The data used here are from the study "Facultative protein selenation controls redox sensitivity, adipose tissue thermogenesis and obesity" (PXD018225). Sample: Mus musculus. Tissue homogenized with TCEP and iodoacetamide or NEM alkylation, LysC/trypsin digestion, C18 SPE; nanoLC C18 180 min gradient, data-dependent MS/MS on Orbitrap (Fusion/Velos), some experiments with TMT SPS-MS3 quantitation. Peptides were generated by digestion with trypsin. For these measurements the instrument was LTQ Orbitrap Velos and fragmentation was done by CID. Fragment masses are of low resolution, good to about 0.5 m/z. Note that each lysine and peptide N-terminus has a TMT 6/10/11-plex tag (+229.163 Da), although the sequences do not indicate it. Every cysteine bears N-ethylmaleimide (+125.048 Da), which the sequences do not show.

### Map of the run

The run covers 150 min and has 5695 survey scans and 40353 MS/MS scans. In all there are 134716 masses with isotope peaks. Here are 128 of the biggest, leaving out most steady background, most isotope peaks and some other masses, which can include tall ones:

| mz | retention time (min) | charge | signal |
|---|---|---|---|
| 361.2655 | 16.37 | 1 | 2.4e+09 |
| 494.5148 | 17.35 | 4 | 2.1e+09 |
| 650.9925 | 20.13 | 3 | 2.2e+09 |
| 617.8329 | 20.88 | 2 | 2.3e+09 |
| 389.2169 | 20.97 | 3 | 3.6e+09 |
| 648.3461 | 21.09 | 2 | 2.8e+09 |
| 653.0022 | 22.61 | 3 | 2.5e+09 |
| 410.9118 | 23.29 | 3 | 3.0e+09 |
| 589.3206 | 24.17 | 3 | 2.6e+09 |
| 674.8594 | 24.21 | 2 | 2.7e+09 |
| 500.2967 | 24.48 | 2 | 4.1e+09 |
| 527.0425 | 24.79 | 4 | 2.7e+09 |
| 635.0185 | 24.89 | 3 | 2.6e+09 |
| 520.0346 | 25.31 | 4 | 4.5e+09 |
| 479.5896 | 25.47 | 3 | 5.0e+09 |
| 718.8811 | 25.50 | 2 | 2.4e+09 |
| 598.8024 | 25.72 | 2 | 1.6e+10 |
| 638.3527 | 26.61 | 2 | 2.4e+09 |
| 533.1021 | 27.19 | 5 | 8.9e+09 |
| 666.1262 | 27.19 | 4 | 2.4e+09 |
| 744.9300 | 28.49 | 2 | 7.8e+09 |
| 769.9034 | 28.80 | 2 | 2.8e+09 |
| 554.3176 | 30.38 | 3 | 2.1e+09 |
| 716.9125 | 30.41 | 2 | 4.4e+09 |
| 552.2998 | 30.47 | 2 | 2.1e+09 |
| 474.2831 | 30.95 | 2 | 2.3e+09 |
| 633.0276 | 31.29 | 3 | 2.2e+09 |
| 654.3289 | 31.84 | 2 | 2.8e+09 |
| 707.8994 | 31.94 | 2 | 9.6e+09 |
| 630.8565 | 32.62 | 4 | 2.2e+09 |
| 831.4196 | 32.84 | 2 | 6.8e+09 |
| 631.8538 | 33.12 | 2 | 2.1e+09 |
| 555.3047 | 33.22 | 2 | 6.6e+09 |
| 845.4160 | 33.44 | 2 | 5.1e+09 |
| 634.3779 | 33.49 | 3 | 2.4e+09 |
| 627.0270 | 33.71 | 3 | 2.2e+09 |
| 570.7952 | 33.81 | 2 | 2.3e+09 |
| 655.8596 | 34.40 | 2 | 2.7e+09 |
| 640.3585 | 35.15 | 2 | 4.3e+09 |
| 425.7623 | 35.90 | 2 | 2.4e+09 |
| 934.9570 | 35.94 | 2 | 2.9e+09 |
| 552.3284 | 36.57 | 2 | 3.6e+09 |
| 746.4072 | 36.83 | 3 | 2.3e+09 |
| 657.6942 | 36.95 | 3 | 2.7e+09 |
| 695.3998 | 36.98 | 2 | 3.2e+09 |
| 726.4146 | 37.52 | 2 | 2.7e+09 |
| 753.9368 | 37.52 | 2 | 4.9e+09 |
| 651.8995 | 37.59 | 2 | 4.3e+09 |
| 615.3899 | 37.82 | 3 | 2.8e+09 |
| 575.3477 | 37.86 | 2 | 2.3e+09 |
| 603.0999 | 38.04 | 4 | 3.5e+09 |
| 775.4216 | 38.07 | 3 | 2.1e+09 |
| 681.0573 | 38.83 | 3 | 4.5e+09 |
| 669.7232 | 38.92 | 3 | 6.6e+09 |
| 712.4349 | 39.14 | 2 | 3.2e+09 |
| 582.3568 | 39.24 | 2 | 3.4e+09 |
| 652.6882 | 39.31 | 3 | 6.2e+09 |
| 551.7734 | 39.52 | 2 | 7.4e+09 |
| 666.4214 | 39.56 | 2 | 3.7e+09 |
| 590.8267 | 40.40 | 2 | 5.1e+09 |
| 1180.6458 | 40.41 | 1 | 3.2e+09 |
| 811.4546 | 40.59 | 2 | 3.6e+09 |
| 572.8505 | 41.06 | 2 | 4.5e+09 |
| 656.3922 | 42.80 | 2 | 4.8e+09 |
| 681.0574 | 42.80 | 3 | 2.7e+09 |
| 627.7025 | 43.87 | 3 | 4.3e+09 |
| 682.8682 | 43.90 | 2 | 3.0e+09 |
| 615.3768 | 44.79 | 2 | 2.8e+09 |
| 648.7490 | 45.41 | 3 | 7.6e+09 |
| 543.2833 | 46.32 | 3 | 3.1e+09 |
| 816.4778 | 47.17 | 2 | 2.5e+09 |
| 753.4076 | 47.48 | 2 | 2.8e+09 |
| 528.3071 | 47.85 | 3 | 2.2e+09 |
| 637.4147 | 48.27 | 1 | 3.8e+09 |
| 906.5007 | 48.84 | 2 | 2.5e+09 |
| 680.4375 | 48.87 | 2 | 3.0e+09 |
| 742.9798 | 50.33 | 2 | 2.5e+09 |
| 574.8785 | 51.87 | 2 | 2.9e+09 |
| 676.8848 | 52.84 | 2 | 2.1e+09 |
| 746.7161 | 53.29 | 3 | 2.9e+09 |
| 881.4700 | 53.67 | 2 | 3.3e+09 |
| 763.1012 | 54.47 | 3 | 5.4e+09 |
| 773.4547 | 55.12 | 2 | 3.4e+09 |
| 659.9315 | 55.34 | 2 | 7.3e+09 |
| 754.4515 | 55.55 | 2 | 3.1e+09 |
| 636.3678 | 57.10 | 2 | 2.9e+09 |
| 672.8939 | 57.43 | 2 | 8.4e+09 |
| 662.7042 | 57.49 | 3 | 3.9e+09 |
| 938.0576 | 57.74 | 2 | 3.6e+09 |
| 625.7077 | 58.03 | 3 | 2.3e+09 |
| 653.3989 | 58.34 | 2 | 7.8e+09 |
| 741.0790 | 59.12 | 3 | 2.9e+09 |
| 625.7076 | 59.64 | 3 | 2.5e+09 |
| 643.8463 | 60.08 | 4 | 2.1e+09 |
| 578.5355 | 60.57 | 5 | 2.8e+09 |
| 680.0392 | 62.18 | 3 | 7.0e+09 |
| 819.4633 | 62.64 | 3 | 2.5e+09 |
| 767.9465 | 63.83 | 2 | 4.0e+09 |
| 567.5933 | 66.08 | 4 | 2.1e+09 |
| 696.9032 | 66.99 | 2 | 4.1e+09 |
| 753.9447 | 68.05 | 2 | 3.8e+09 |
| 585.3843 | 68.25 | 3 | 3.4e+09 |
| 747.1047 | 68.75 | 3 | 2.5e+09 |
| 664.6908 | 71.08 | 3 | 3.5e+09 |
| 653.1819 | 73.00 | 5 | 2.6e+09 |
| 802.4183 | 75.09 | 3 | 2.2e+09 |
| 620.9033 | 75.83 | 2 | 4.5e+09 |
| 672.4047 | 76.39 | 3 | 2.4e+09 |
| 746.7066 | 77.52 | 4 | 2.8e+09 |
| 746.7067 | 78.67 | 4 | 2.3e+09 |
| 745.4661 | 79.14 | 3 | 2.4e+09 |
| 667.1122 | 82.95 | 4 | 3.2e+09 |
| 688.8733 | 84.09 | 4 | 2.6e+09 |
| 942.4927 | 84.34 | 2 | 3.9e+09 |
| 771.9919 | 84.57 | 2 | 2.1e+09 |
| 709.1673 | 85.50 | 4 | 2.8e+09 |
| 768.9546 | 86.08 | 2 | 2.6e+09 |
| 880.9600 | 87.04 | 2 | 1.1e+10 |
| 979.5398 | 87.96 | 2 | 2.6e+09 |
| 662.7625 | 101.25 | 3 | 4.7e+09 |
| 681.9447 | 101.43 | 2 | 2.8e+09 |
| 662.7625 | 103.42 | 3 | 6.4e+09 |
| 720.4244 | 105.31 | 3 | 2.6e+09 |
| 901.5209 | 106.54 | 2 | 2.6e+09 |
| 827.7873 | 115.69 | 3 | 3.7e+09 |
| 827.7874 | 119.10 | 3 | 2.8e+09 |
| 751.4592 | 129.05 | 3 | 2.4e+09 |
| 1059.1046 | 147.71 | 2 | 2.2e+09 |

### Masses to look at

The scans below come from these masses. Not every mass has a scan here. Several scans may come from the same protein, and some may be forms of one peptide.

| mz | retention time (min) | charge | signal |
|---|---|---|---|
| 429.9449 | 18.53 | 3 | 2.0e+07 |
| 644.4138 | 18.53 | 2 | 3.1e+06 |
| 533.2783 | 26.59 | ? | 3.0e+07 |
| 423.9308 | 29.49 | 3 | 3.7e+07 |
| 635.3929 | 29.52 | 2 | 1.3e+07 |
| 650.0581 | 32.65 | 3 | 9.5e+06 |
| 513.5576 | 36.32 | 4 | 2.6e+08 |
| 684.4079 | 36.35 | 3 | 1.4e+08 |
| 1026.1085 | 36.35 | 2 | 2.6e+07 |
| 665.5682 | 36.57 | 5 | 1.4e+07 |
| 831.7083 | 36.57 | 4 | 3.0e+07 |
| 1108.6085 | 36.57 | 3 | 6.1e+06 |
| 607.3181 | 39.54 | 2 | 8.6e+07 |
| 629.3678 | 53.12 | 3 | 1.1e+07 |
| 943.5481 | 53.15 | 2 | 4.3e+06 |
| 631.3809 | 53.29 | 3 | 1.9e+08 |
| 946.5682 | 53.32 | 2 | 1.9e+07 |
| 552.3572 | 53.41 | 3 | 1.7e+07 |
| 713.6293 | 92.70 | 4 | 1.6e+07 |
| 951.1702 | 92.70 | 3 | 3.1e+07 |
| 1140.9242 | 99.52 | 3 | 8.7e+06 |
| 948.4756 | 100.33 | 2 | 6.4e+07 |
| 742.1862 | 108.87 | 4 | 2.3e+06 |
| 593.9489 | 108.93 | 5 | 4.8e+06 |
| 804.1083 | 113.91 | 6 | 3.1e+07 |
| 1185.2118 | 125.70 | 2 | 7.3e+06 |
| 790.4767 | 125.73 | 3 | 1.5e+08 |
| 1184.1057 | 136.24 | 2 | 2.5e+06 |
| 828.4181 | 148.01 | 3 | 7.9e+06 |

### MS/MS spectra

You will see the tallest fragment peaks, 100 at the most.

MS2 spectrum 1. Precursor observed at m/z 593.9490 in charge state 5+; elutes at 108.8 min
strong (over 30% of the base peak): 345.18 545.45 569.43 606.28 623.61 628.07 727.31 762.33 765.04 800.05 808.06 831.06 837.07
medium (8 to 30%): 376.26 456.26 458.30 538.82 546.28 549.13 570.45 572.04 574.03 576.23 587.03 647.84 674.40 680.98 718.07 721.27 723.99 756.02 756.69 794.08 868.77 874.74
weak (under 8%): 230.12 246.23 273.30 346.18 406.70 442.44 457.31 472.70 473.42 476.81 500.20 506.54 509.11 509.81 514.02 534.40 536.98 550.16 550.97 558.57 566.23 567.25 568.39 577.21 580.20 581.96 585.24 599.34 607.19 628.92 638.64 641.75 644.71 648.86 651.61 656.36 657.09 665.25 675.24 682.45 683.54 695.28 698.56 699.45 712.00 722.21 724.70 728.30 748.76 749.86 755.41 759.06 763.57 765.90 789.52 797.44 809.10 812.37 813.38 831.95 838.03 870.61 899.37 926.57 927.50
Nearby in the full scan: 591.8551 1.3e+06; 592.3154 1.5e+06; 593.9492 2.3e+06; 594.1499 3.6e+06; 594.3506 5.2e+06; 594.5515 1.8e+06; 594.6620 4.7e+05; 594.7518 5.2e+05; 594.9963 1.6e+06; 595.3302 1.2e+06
Peak identities: {"y20+++": 762.33, "b18+++": 765.04, "b17+++": 727.31, "b20+++ or y15-H2O++": 837.07, "b19+++": 808.06, "y5": 545.45, "b3": 569.43, "y21+++": 800.05, "y3": 345.18, "y18+++": 680.98, "y19+++": 723.99, "y4": 458.30, "b2": 456.26, "y5 isotope": 546.28, "b3 isotope": 570.45, "y13++ or b17-H2O+++": 721.27, "y6": 674.40, "b21+++": 874.74, "b4": 682.45, "y2": 246.23, "b5": 797.44, "b6": 926.57, "b4 isotope": 683.54, "b2 isotope": 457.31}
Peptide matches:
  LLILDEVHLLHEDRGPVLESIVAR 99%
Source protein: Activating signal cointegrator 1 complex subunit 3 (Ascc3, E9PZJ8)

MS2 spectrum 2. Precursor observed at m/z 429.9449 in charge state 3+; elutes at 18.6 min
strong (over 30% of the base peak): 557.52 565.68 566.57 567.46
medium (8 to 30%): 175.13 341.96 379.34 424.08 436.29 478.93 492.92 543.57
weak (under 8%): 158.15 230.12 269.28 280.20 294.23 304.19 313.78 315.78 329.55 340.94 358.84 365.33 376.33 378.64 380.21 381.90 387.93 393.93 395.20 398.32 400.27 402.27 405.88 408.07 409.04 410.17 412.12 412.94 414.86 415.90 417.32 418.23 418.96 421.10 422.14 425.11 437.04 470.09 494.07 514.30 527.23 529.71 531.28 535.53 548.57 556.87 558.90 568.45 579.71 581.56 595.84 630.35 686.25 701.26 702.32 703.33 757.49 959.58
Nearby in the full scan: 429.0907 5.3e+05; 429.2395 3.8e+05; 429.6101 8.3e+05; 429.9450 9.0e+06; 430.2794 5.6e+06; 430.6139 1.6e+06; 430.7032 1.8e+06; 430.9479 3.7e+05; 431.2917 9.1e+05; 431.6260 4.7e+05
Peak identities: {"b6++": 557.52, "b5++": 492.92, "b4++": 436.29, "y1": 175.13, "p-H2O+++": 424.08, "b3++": 379.34, "y5++": 315.78, "b1++": 294.23, "y6": 701.26, "y4": 531.28, "y3": 417.32, "y1-NH3": 158.15, "y3-NH3": 400.27, "y5": 630.35, "y6 isotope": 702.32}
Peptide matches:
  KAVNLER 99%
Source protein: Translational activator of cytochrome c oxidase 1 (Taco1, Q8K0Z7)

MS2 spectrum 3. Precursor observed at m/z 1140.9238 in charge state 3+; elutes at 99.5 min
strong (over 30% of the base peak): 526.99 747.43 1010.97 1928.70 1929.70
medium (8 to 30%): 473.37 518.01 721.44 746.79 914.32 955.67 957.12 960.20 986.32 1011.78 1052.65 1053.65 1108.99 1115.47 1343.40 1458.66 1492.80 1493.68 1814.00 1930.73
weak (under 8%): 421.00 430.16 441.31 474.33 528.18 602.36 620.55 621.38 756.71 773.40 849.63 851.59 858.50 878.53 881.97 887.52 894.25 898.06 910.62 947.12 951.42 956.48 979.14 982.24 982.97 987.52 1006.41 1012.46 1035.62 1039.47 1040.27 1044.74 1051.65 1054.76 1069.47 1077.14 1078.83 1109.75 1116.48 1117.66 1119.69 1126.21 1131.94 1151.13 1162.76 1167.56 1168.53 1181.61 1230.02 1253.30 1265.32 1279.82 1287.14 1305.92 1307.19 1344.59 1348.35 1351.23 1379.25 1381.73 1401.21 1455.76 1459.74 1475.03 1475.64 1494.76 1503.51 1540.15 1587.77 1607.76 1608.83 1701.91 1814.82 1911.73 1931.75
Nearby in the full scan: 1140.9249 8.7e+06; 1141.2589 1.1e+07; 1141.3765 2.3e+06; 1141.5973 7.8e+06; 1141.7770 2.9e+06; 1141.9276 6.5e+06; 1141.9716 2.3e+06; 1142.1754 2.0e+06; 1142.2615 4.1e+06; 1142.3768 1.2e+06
Peak identities: {"y7++": 526.99, "b15": 1928.70, "b15 isotope": 1929.70, "y11++": 746.79, "y7": 1052.65, "y2": 473.37, "b8": 1115.47, "y7 isotope": 1053.65, "y6": 955.67, "y4": 721.44, "b10": 1343.40, "y11": 1492.80, "b11": 1458.66, "b7": 986.32, "b14": 1814.00, "y11 isotope": 1493.68, "y3": 620.55, "b11 isotope": 1459.74, "b23++": 1401.21, "b5": 773.40, "b12": 1587.77, "y8": 1167.56, "b8 isotope": 1116.48, "y8 isotope": 1168.53, "y5": 858.50, "y3-H2O": 602.36, "b10 isotope": 1344.59, "y12 isotope": 1608.83, "y6 isotope": 956.48, "y12": 1607.76, "y15++": 982.24, "y2 isotope": 474.33, "b7 isotope": 987.52, "b14 isotope": 1814.82, "y22++": 1381.73, "b6": 887.52, "y7-NH3": 1035.62}
Peptide matches:
  IGQMNNVELDDELLDPEVDPPHTFPK 99%
Source protein: H(+)/Cl(-) exchange transporter 7 (Clcn7, O70496)

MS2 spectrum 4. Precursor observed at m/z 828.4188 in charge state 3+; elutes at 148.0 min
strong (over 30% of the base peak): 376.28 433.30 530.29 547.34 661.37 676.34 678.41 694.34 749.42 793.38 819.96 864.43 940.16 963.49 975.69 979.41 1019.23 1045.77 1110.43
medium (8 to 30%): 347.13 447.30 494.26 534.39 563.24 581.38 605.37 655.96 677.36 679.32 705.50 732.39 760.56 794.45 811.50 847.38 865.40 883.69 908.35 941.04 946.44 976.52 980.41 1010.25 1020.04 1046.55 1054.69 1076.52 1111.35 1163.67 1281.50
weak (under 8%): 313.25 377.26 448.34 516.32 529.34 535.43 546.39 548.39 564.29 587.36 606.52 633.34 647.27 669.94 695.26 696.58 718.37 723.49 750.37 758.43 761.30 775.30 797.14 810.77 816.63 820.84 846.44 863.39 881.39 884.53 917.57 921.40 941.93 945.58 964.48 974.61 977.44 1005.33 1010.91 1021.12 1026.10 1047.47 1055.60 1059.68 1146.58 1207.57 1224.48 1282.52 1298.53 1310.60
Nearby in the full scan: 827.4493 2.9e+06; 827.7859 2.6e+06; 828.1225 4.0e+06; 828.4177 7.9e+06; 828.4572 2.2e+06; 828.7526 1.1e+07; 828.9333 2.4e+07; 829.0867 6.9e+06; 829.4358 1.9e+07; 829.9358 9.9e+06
Peak identities: {"b13++": 975.69, "b12++": 940.16, "b15-H2O++": 1045.77, "y1": 376.28, "b14++": 1019.23, "y3": 534.39, "b11++": 883.69, "b15++": 1054.69, "y7-H2O": 946.44, "y2": 447.30, "b9++": 760.56, "b14-H2O++": 1010.25, "y4": 605.37, "y5": 718.37, "y4-H2O": 587.36, "y1 isotope": 377.26, "y3 isotope": 535.43, "y2 isotope": 448.34, "y3-H2O": 516.32, "y4 isotope": 606.52}
Peptide matches:
  VEDLCCTLYDMLASAK 90%
Source protein: Activating signal cointegrator 1 complex subunit 3 (Ascc3, E9PZJ8)

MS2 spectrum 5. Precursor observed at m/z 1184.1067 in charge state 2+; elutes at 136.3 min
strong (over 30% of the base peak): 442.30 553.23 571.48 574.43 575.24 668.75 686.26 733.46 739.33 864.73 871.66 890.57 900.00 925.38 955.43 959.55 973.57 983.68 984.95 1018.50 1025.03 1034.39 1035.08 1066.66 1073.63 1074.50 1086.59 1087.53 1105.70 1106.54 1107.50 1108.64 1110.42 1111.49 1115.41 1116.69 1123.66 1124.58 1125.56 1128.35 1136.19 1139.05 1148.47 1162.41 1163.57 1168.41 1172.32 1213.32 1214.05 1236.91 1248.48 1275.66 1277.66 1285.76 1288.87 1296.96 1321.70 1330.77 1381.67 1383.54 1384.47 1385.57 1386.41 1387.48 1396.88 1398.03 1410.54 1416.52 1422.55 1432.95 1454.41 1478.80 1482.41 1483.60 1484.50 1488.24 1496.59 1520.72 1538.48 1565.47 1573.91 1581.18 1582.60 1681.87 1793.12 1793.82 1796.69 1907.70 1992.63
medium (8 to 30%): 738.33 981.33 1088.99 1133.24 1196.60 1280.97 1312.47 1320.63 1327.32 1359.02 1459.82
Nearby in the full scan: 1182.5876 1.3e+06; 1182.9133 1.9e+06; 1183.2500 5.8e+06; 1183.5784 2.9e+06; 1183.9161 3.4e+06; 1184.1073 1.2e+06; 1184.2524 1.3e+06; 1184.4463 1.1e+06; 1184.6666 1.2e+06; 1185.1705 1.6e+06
Peak identities: {"b3": 574.43, "b6": 871.66, "y5": 571.48, "y16": 1793.12, "y9": 973.57, "y4": 442.30, "y6": 686.26, "y10": 1086.59, "b7": 1018.50, "b9": 1280.97}
Peptide matches:
  MVNPTVFFDITADDEPLGR at M+1 70%
Source protein: Peptidyl-prolyl cis-trans isomerase A (Ppia, P17742), if the peptide is right

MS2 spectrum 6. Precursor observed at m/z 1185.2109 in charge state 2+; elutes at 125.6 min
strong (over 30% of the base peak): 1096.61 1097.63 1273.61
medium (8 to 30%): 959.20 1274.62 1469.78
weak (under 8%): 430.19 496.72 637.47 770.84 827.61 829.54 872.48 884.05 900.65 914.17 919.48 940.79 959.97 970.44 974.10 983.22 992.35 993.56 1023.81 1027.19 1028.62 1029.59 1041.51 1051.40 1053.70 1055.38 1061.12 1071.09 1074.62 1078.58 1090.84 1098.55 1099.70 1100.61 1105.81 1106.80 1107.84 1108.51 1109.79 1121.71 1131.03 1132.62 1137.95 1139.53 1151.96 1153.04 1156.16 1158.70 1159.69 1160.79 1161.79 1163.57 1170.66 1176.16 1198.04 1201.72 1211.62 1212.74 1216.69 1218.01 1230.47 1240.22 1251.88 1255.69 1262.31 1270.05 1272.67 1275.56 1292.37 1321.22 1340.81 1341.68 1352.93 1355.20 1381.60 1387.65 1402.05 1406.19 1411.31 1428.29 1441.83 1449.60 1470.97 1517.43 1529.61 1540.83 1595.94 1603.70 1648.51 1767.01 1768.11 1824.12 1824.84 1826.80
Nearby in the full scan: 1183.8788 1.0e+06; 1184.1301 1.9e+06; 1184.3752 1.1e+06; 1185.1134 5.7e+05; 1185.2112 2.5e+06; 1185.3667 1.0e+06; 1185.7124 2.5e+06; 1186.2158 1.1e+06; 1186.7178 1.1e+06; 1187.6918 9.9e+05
Peak identities: {"b7": 1273.61, "y10": 1096.61, "y10 isotope": 1097.63, "b7 isotope": 1274.62, "y13": 1469.78, "b5": 1029.59, "b6": 1158.70, "b4": 900.65, "p-H2O++": 1176.16, "y16++": 1027.19, "y12": 1340.81, "y11": 1211.62, "y14++": 914.17, "y7": 829.54, "b10": 1540.83, "b9": 1441.83, "b12": 1767.01, "b7-H2O": 1255.69, "y11 isotope": 1212.74, "y12 isotope": 1341.68, "b12 isotope": 1768.11, "y13 isotope": 1470.97, "b6 isotope": 1159.69}
Peptide matches:
  SLLKEEDPAVLISEVLR 99%
Source protein: Mitochondrial fission regulator 1-like (Mtfr1l, Q9CWE0)

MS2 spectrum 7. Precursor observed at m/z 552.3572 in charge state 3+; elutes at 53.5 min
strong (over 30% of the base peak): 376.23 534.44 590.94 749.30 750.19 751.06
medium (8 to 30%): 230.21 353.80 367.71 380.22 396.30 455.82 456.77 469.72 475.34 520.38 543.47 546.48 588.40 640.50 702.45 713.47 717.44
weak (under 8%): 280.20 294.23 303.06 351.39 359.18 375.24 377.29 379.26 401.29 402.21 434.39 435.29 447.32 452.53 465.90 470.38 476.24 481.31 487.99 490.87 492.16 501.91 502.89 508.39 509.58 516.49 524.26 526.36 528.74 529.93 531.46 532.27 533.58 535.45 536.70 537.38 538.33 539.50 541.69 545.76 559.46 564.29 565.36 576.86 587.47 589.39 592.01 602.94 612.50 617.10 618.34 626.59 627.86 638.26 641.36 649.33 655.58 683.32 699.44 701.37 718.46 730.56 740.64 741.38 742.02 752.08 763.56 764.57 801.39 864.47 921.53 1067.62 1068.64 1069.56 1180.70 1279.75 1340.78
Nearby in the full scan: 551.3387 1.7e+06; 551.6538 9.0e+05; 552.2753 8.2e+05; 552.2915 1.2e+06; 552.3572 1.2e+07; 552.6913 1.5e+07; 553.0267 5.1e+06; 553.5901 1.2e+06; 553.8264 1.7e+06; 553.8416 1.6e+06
Peak identities: {"b5++": 534.44, "b6++": 590.94, "y1": 376.23, "y2": 475.34, "y3": 588.40, "b7++": 640.50, "b4++": 469.72, "b3++": 396.30, "p-H2O+++": 546.48, "y4": 717.44, "b2++": 367.71, "y7": 1068.64, "y2 isotope": 476.24, "b7": 1279.75, "y3 isotope": 589.39, "y5": 864.47, "b1": 587.47, "a3": 763.56, "y1 isotope": 377.29, "b5": 1067.62, "y7 isotope": 1069.56, "y4 isotope": 718.46, "a1": 559.46, "b6": 1180.70}
Peptide matches:
  KFGFELVK 99%
Source protein: RRP12-like protein (Rrp12, Q6P5B0)

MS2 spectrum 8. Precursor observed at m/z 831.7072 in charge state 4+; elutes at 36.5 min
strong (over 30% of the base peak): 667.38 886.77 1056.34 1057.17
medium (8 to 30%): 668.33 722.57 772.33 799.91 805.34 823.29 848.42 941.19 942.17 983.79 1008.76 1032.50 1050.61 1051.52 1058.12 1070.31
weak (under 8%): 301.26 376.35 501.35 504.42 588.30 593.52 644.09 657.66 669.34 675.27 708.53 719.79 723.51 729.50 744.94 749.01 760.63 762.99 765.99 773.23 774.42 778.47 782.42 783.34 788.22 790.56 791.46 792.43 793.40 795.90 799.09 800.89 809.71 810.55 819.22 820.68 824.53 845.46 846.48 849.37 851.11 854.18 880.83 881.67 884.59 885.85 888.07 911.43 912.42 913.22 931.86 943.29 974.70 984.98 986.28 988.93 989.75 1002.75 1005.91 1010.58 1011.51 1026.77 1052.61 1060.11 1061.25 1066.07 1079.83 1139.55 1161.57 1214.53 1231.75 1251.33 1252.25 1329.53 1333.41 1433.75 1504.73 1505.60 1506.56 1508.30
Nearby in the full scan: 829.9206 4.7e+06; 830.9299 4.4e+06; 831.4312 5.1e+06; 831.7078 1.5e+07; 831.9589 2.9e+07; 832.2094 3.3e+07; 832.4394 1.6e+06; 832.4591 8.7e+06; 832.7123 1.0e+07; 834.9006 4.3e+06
Peak identities: {"b21+++": 886.77, "y3": 667.38, "b18+++": 772.33, "y21+++": 942.17, "y12++": 941.19, "b20+++": 848.42, "y14++": 1070.31, "y3 isotope": 668.33, "b12++": 722.57, "b19+++": 805.34, "b23+++": 983.79, "y23+++": 1008.76, "y6": 1010.58, "b7": 845.46, "y4": 782.42, "b6": 774.42, "b3": 501.35, "y5": 911.43, "y1": 376.35, "b5": 675.27, "y4 isotope": 783.34, "y5 isotope": 912.42, "y2": 504.42, "b7 isotope": 846.48, "b1": 301.26, "y7": 1139.55, "b4": 588.30}
Peptide matches:
  AAESSVAPSREELLGTKEVEDYQK 99%
Source protein: Small ribosomal subunit protein mS35 (Mrps35, Q8BJZ4)

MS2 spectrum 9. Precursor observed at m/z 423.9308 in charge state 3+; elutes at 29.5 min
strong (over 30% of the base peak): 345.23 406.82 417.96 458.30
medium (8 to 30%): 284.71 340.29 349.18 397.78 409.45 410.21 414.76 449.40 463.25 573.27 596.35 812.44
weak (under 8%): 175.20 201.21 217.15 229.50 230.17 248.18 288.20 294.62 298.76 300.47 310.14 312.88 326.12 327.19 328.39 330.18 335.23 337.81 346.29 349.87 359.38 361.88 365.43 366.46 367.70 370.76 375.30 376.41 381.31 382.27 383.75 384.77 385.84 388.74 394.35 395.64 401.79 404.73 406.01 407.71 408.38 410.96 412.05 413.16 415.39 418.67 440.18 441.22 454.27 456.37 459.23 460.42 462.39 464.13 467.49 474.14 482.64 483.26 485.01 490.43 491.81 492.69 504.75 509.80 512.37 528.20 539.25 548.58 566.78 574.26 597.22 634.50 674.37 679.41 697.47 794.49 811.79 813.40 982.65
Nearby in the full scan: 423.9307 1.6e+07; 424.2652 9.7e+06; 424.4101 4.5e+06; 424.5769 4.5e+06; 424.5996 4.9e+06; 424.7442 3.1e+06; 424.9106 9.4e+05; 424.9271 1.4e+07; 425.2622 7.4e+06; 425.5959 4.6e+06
Relative to scan 1, this peptide measures about 1695.94 Da lighter. The peaks in common include scan 1's y3, y4 and y6.
Peak identities: {"b6++": 406.82, "y3": 345.23, "p-H2O+++": 417.96, "y4": 458.30, "b6": 812.44, "b6-H2O++": 397.78, "b7++": 463.25, "b4": 596.35, "y6": 674.37, "b3": 483.26, "y3-H2O": 327.19, "b6 isotope": 813.40, "y4 isotope": 459.23, "y6++": 337.81, "b6-H2O": 794.49, "y1": 175.20, "b7-H2O++": 454.27, "b4 isotope": 597.22}
Peptide matches:
  GPVLESIVAR 99%
Source protein: Activating signal cointegrator 1 complex subunit 3 (Ascc3, E9PZJ8)

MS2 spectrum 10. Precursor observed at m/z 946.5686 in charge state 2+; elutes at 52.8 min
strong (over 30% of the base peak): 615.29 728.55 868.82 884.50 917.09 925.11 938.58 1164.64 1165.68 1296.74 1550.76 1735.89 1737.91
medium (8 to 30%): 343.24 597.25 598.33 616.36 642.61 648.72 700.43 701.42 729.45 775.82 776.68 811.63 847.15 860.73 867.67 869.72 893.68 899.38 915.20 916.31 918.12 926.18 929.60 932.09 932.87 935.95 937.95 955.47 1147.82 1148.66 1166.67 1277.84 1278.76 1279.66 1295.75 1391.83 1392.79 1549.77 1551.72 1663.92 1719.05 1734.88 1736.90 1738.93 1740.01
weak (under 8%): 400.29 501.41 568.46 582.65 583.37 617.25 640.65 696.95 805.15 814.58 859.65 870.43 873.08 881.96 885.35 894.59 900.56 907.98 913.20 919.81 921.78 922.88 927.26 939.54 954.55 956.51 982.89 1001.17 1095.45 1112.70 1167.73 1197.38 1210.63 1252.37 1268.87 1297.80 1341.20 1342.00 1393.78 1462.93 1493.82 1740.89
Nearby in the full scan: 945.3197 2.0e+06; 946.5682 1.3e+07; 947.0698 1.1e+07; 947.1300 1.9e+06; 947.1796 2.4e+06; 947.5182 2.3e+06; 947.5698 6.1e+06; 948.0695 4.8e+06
Peak identities: {"y7": 1164.64, "b5": 728.55, "b7": 938.58, "b4": 615.29, "y4": 597.25, "b8": 1295.75, "b8-NH3": 1278.76, "a5": 700.43, "b9": 1392.79, "b8-H2O or y8": 1277.84, "y11": 1549.77, "y9": 1391.83, "b1": 343.24, "b8-NH3 isotope": 1279.66, "b9 isotope": 1393.78, "b7 isotope": 939.54, "b3": 501.41, "y5": 954.55, "b2": 400.29}
Peptide matches:
  IGTNLPLKPCPR 99%
Source protein: Mitochondrial fission regulator 1-like (Mtfr1l, Q9CWE0)

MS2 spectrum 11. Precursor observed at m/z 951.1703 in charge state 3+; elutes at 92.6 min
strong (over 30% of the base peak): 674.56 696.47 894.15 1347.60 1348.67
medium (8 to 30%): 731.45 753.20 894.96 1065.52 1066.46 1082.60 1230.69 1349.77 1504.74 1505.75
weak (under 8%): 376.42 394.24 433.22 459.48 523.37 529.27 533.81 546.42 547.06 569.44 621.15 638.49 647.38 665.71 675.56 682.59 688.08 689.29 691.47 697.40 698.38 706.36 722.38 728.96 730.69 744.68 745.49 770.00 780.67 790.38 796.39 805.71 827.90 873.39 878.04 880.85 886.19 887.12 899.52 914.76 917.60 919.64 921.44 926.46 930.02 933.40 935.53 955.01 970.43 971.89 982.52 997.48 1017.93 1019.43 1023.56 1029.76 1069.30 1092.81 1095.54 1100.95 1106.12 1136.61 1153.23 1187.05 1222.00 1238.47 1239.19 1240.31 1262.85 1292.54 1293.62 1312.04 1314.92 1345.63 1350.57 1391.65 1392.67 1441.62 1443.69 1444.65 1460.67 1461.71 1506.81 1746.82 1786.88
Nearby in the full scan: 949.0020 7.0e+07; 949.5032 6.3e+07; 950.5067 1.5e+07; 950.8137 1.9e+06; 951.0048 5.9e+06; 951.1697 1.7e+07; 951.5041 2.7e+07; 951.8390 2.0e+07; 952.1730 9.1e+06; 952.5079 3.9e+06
Peak identities: {"b11++": 696.47, "y10++": 674.56, "y10 isotope": 1348.67, "b15++": 894.15, "y10": 1347.60, "y7": 1065.52, "y7 isotope": 1066.46, "b12 isotope": 1505.75, "b12": 1504.74, "b12++": 753.20, "b11": 1391.65, "y4": 722.38, "b15": 1786.88, "b19++": 1100.95, "y8": 1136.61, "y11": 1460.67, "y2": 523.37, "b10": 1292.54, "y11 isotope": 1461.71}
Peptide matches:
  QTAGNYNLSNVLPNAPDMAQFK 90%
Source protein: ADP-ribosylation factor GTPase-activating protein 3 (Arfgap3, Q9D8S3)

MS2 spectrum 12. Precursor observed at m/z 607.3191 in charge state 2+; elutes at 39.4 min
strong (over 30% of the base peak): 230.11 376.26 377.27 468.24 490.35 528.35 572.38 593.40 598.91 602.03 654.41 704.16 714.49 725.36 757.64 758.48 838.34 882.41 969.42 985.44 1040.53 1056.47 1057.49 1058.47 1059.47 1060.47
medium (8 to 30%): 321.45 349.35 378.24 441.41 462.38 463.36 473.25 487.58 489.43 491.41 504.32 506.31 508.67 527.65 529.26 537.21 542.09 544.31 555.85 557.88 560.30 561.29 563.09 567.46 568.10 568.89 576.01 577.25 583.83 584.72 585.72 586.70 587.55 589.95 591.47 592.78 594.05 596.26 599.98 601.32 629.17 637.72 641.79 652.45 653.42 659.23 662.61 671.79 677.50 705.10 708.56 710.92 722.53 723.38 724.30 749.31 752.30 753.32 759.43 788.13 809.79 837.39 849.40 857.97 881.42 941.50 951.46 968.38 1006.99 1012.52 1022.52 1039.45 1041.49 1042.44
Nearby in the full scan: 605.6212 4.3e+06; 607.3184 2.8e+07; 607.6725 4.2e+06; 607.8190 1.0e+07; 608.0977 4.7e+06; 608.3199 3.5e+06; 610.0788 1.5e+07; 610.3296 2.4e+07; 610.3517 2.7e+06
Peak identities: {"b2": 490.35, "b1": 377.27, "y5": 724.30, "y6": 837.39, "b3": 653.42, "y4": 561.29, "b5": 968.38, "a1": 349.35, "a2": 462.38, "b4": 881.42, "b6": 1039.45}
Peptide matches:
  FLYCSAR 90%
Source protein: Phosphatidate phosphatase LPIN1 (Lpin1, Q91ZP3) (or a close relative)

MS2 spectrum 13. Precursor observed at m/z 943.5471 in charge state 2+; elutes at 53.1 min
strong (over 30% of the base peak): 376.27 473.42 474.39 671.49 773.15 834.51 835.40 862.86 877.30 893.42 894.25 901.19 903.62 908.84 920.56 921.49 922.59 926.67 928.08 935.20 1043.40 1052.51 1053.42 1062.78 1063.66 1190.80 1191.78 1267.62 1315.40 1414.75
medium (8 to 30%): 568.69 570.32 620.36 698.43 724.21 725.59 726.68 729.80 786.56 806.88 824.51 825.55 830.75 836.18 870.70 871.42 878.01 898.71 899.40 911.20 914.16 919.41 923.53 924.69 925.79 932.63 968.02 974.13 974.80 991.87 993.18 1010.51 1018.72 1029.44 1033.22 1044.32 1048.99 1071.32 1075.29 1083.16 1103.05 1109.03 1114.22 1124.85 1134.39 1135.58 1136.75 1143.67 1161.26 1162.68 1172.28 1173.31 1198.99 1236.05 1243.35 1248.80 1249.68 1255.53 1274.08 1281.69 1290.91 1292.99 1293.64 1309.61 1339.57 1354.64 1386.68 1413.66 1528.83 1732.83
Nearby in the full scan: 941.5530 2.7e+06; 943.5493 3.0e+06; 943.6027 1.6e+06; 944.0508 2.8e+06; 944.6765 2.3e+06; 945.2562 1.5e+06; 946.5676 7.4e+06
Peak identities: {"y2": 473.42, "y5": 834.51, "b7": 1052.51, "y2 isotope": 474.39, "y7": 1062.78, "y1": 376.27, "b10": 1413.66, "b5": 824.51, "y8-H2O": 1143.67, "b9-NH3": 1249.68, "y3": 620.36}
Peptide matches:
  ETHQVLDTLFPK 98%
Source protein: RUS family member 1 (Rusf1, Q91W34)

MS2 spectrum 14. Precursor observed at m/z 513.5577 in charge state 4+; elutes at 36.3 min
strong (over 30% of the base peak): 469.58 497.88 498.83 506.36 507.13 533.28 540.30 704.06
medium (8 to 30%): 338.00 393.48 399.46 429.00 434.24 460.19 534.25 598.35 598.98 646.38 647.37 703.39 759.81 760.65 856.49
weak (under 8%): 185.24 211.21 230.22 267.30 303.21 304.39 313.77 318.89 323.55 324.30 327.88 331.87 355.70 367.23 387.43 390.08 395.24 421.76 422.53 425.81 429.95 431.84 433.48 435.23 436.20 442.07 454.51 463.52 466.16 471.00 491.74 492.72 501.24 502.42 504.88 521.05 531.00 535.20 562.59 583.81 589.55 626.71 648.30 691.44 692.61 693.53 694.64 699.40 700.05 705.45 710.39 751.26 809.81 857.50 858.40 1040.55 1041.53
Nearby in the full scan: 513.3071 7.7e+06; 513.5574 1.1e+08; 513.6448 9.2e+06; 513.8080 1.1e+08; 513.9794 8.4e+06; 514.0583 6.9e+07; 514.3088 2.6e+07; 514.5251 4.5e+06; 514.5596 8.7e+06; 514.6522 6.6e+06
Peak identities: {"b8+++": 469.58, "b9+++": 507.13, "y4": 533.28, "b10+++": 540.30, "b4++": 506.36, "y3": 434.24, "b8++": 703.39, "b6+++": 399.46, "y5": 646.38, "b9++": 759.81, "y7++": 429.00, "b6++": 598.35, "y4 isotope": 534.25, "y5 isotope": 647.37, "y7": 856.49, "y3 isotope": 435.23, "y4++": 267.30, "y2": 303.21, "y7 isotope": 857.50, "y10++": 699.40, "b3++": 327.88, "y9++": 521.05, "b1": 367.23}
Peptide matches:
  HTWKPSPLIVMQR 99%
Source protein: Mitochondrial fission regulator 1-like (Mtfr1l, Q9CWE0)

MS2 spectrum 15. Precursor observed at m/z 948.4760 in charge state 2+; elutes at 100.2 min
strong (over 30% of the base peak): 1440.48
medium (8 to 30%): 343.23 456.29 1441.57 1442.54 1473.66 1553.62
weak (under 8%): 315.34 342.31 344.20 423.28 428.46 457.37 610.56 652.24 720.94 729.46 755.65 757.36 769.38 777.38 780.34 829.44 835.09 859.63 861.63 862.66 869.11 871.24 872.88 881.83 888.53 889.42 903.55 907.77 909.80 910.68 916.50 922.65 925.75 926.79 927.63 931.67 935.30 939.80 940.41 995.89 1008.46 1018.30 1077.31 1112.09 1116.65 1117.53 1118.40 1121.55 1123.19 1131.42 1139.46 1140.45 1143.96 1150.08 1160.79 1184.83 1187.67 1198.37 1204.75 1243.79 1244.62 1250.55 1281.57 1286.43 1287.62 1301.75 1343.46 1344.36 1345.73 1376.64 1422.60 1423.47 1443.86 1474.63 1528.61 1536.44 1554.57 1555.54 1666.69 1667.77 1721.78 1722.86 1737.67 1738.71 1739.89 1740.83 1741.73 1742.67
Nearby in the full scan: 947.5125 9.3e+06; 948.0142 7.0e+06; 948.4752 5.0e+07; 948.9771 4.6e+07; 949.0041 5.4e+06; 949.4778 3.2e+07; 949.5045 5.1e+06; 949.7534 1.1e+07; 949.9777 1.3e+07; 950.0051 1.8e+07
Peak identities: {"y12": 1440.48, "b2": 456.29, "y12 isotope": 1441.57, "y13": 1553.62, "b11": 1473.66, "b1": 343.23, "y3": 423.28, "a1": 315.34, "y13 isotope": 1554.57, "y11": 1343.46, "b6": 888.53, "y12++": 720.94, "y9": 1139.46, "y13++": 777.38, "y8": 1008.46, "b8": 1244.62, "b7": 1116.65, "y6": 652.24, "y10": 1286.43, "y11 isotope": 1344.36, "b11 isotope": 1474.63, "b13 isotope": 1722.86, "b13": 1721.78, "y12-H2O": 1422.60, "b2 isotope": 457.37, "y12-H2O isotope": 1423.47, "y9 isotope": 1140.45, "y10 isotope": 1287.62, "b6 isotope": 889.42, "b7 isotope": 1117.53}
Peptide matches:
  IIPGFMCQGGDFTR 99%
Source protein: Peptidyl-prolyl cis-trans isomerase A (Ppia, P17742)

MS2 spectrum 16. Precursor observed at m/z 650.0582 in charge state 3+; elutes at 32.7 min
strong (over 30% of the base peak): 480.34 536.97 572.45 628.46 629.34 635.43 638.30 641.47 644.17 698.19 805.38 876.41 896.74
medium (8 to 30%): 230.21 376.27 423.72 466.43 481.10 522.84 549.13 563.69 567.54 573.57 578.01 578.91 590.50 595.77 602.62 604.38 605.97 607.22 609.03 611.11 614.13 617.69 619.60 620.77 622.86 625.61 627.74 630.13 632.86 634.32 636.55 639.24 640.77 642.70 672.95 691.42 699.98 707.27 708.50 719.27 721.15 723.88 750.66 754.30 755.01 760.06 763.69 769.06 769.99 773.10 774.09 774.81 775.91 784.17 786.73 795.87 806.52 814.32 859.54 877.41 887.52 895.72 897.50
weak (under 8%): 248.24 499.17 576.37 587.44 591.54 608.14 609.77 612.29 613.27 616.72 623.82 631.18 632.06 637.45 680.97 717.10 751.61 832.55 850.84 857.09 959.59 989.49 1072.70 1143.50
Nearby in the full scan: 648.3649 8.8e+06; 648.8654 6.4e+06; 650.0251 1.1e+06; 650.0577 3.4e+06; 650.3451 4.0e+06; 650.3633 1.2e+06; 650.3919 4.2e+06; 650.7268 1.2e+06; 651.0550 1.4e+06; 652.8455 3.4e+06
Peak identities: {"p-H2O+++": 644.17, "b7++": 572.45, "b6++": 536.97, "b8++": 629.34, "b5++": 480.34, "y5": 876.41, "y4": 805.38, "b4++": 423.72, "y1": 376.27, "y2": 604.38, "y3": 691.42, "y4 isotope": 806.52, "y5 isotope": 877.41, "y6": 989.49, "b1": 587.44, "b6": 1072.70, "b5": 959.59}
Peptide matches:
  KTASLIANSCK 99%
Source protein: All trans-polyprenyl-diphosphate synthase PDSS1 (Pdss1, Q33DR2)

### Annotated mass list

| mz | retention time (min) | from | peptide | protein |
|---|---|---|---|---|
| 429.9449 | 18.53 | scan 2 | KAVNLER | Taco1 |
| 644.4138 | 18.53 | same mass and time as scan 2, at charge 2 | KAVNLER | Taco1 |
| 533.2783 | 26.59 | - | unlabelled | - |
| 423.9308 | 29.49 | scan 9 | GPVLESIVAR | Ascc3 |
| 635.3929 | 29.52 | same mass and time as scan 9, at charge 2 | GPVLESIVAR | Ascc3 |
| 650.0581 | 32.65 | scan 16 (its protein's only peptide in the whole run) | KTASLIANSCK | Pdss1 (rests on one peptide) |
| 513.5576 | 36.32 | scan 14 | HTWKPSPLIVMQR | Mtfr1l |
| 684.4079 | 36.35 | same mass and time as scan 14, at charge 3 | HTWKPSPLIVMQR | Mtfr1l |
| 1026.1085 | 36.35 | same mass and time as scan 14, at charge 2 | HTWKPSPLIVMQR | Mtfr1l |
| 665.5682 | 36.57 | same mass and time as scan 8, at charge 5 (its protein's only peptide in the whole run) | AAESSVAPSREELLGTKEVEDYQK | Mrps35 (rests on one peptide) |
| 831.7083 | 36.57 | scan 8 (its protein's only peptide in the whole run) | AAESSVAPSREELLGTKEVEDYQK | Mrps35 (rests on one peptide) |
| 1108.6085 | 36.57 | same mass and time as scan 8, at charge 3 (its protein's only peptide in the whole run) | AAESSVAPSREELLGTKEVEDYQK | Mrps35 (rests on one peptide) |
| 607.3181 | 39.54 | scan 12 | FLYCSAR | Lpin1 (or a close relative) |
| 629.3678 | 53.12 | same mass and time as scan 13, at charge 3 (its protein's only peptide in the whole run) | ETHQVLDTLFPK | Rusf1 (rests on one peptide) |
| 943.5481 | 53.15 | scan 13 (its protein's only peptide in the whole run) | ETHQVLDTLFPK | Rusf1 (rests on one peptide) |
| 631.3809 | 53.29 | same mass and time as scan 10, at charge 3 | IGTNLPLKPCPR | Mtfr1l |
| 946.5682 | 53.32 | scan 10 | IGTNLPLKPCPR | Mtfr1l |
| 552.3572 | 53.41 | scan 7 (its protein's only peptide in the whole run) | KFGFELVK | Rrp12 (rests on one peptide) |
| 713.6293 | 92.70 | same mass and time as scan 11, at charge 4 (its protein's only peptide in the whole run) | QTAGNYNLSNVLPNAPDMAQFK | Arfgap3 (rests on one peptide) |
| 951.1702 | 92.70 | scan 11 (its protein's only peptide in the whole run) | QTAGNYNLSNVLPNAPDMAQFK | Arfgap3 (rests on one peptide) |
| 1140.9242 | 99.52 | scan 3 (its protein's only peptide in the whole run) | IGQMNNVELDDELLDPEVDPPHTFPK | Clcn7 (rests on one peptide) |
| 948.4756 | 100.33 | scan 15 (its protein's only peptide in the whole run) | IIPGFMCQGGDFTR | Ppia (rests on one peptide) |
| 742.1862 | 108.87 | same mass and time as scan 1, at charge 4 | LLILDEVHLLHEDRGPVLESIVAR | Ascc3 |
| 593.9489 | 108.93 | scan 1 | LLILDEVHLLHEDRGPVLESIVAR | Ascc3 |
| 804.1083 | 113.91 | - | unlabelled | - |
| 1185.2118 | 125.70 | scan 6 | SLLKEEDPAVLISEVLR | Mtfr1l |
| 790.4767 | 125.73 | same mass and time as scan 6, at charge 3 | SLLKEEDPAVLISEVLR | Mtfr1l |
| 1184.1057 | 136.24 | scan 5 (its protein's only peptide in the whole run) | MVNPTVFFDITADDEPLGR at M+1 (uncertain) | Ppia, if the peptide is right (rests on one peptide) |
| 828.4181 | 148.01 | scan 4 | VEDLCCTLYDMLASAK | Ascc3 |

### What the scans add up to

- Scans 1, 4 and 9: 3 peptides of Activating signal cointegrator 1 complex subunit 3 (Ascc3, E9PZJ8). These scans cover residues 244-259 and 608-631 of its 2198 residues.
- Scans 6, 10 and 14: 3 peptides of Mitochondrial fission regulator 1-like (Mtfr1l, Q9CWE0). These scans cover residues 25-36, 85-97 and 258-274 of its 289 residues.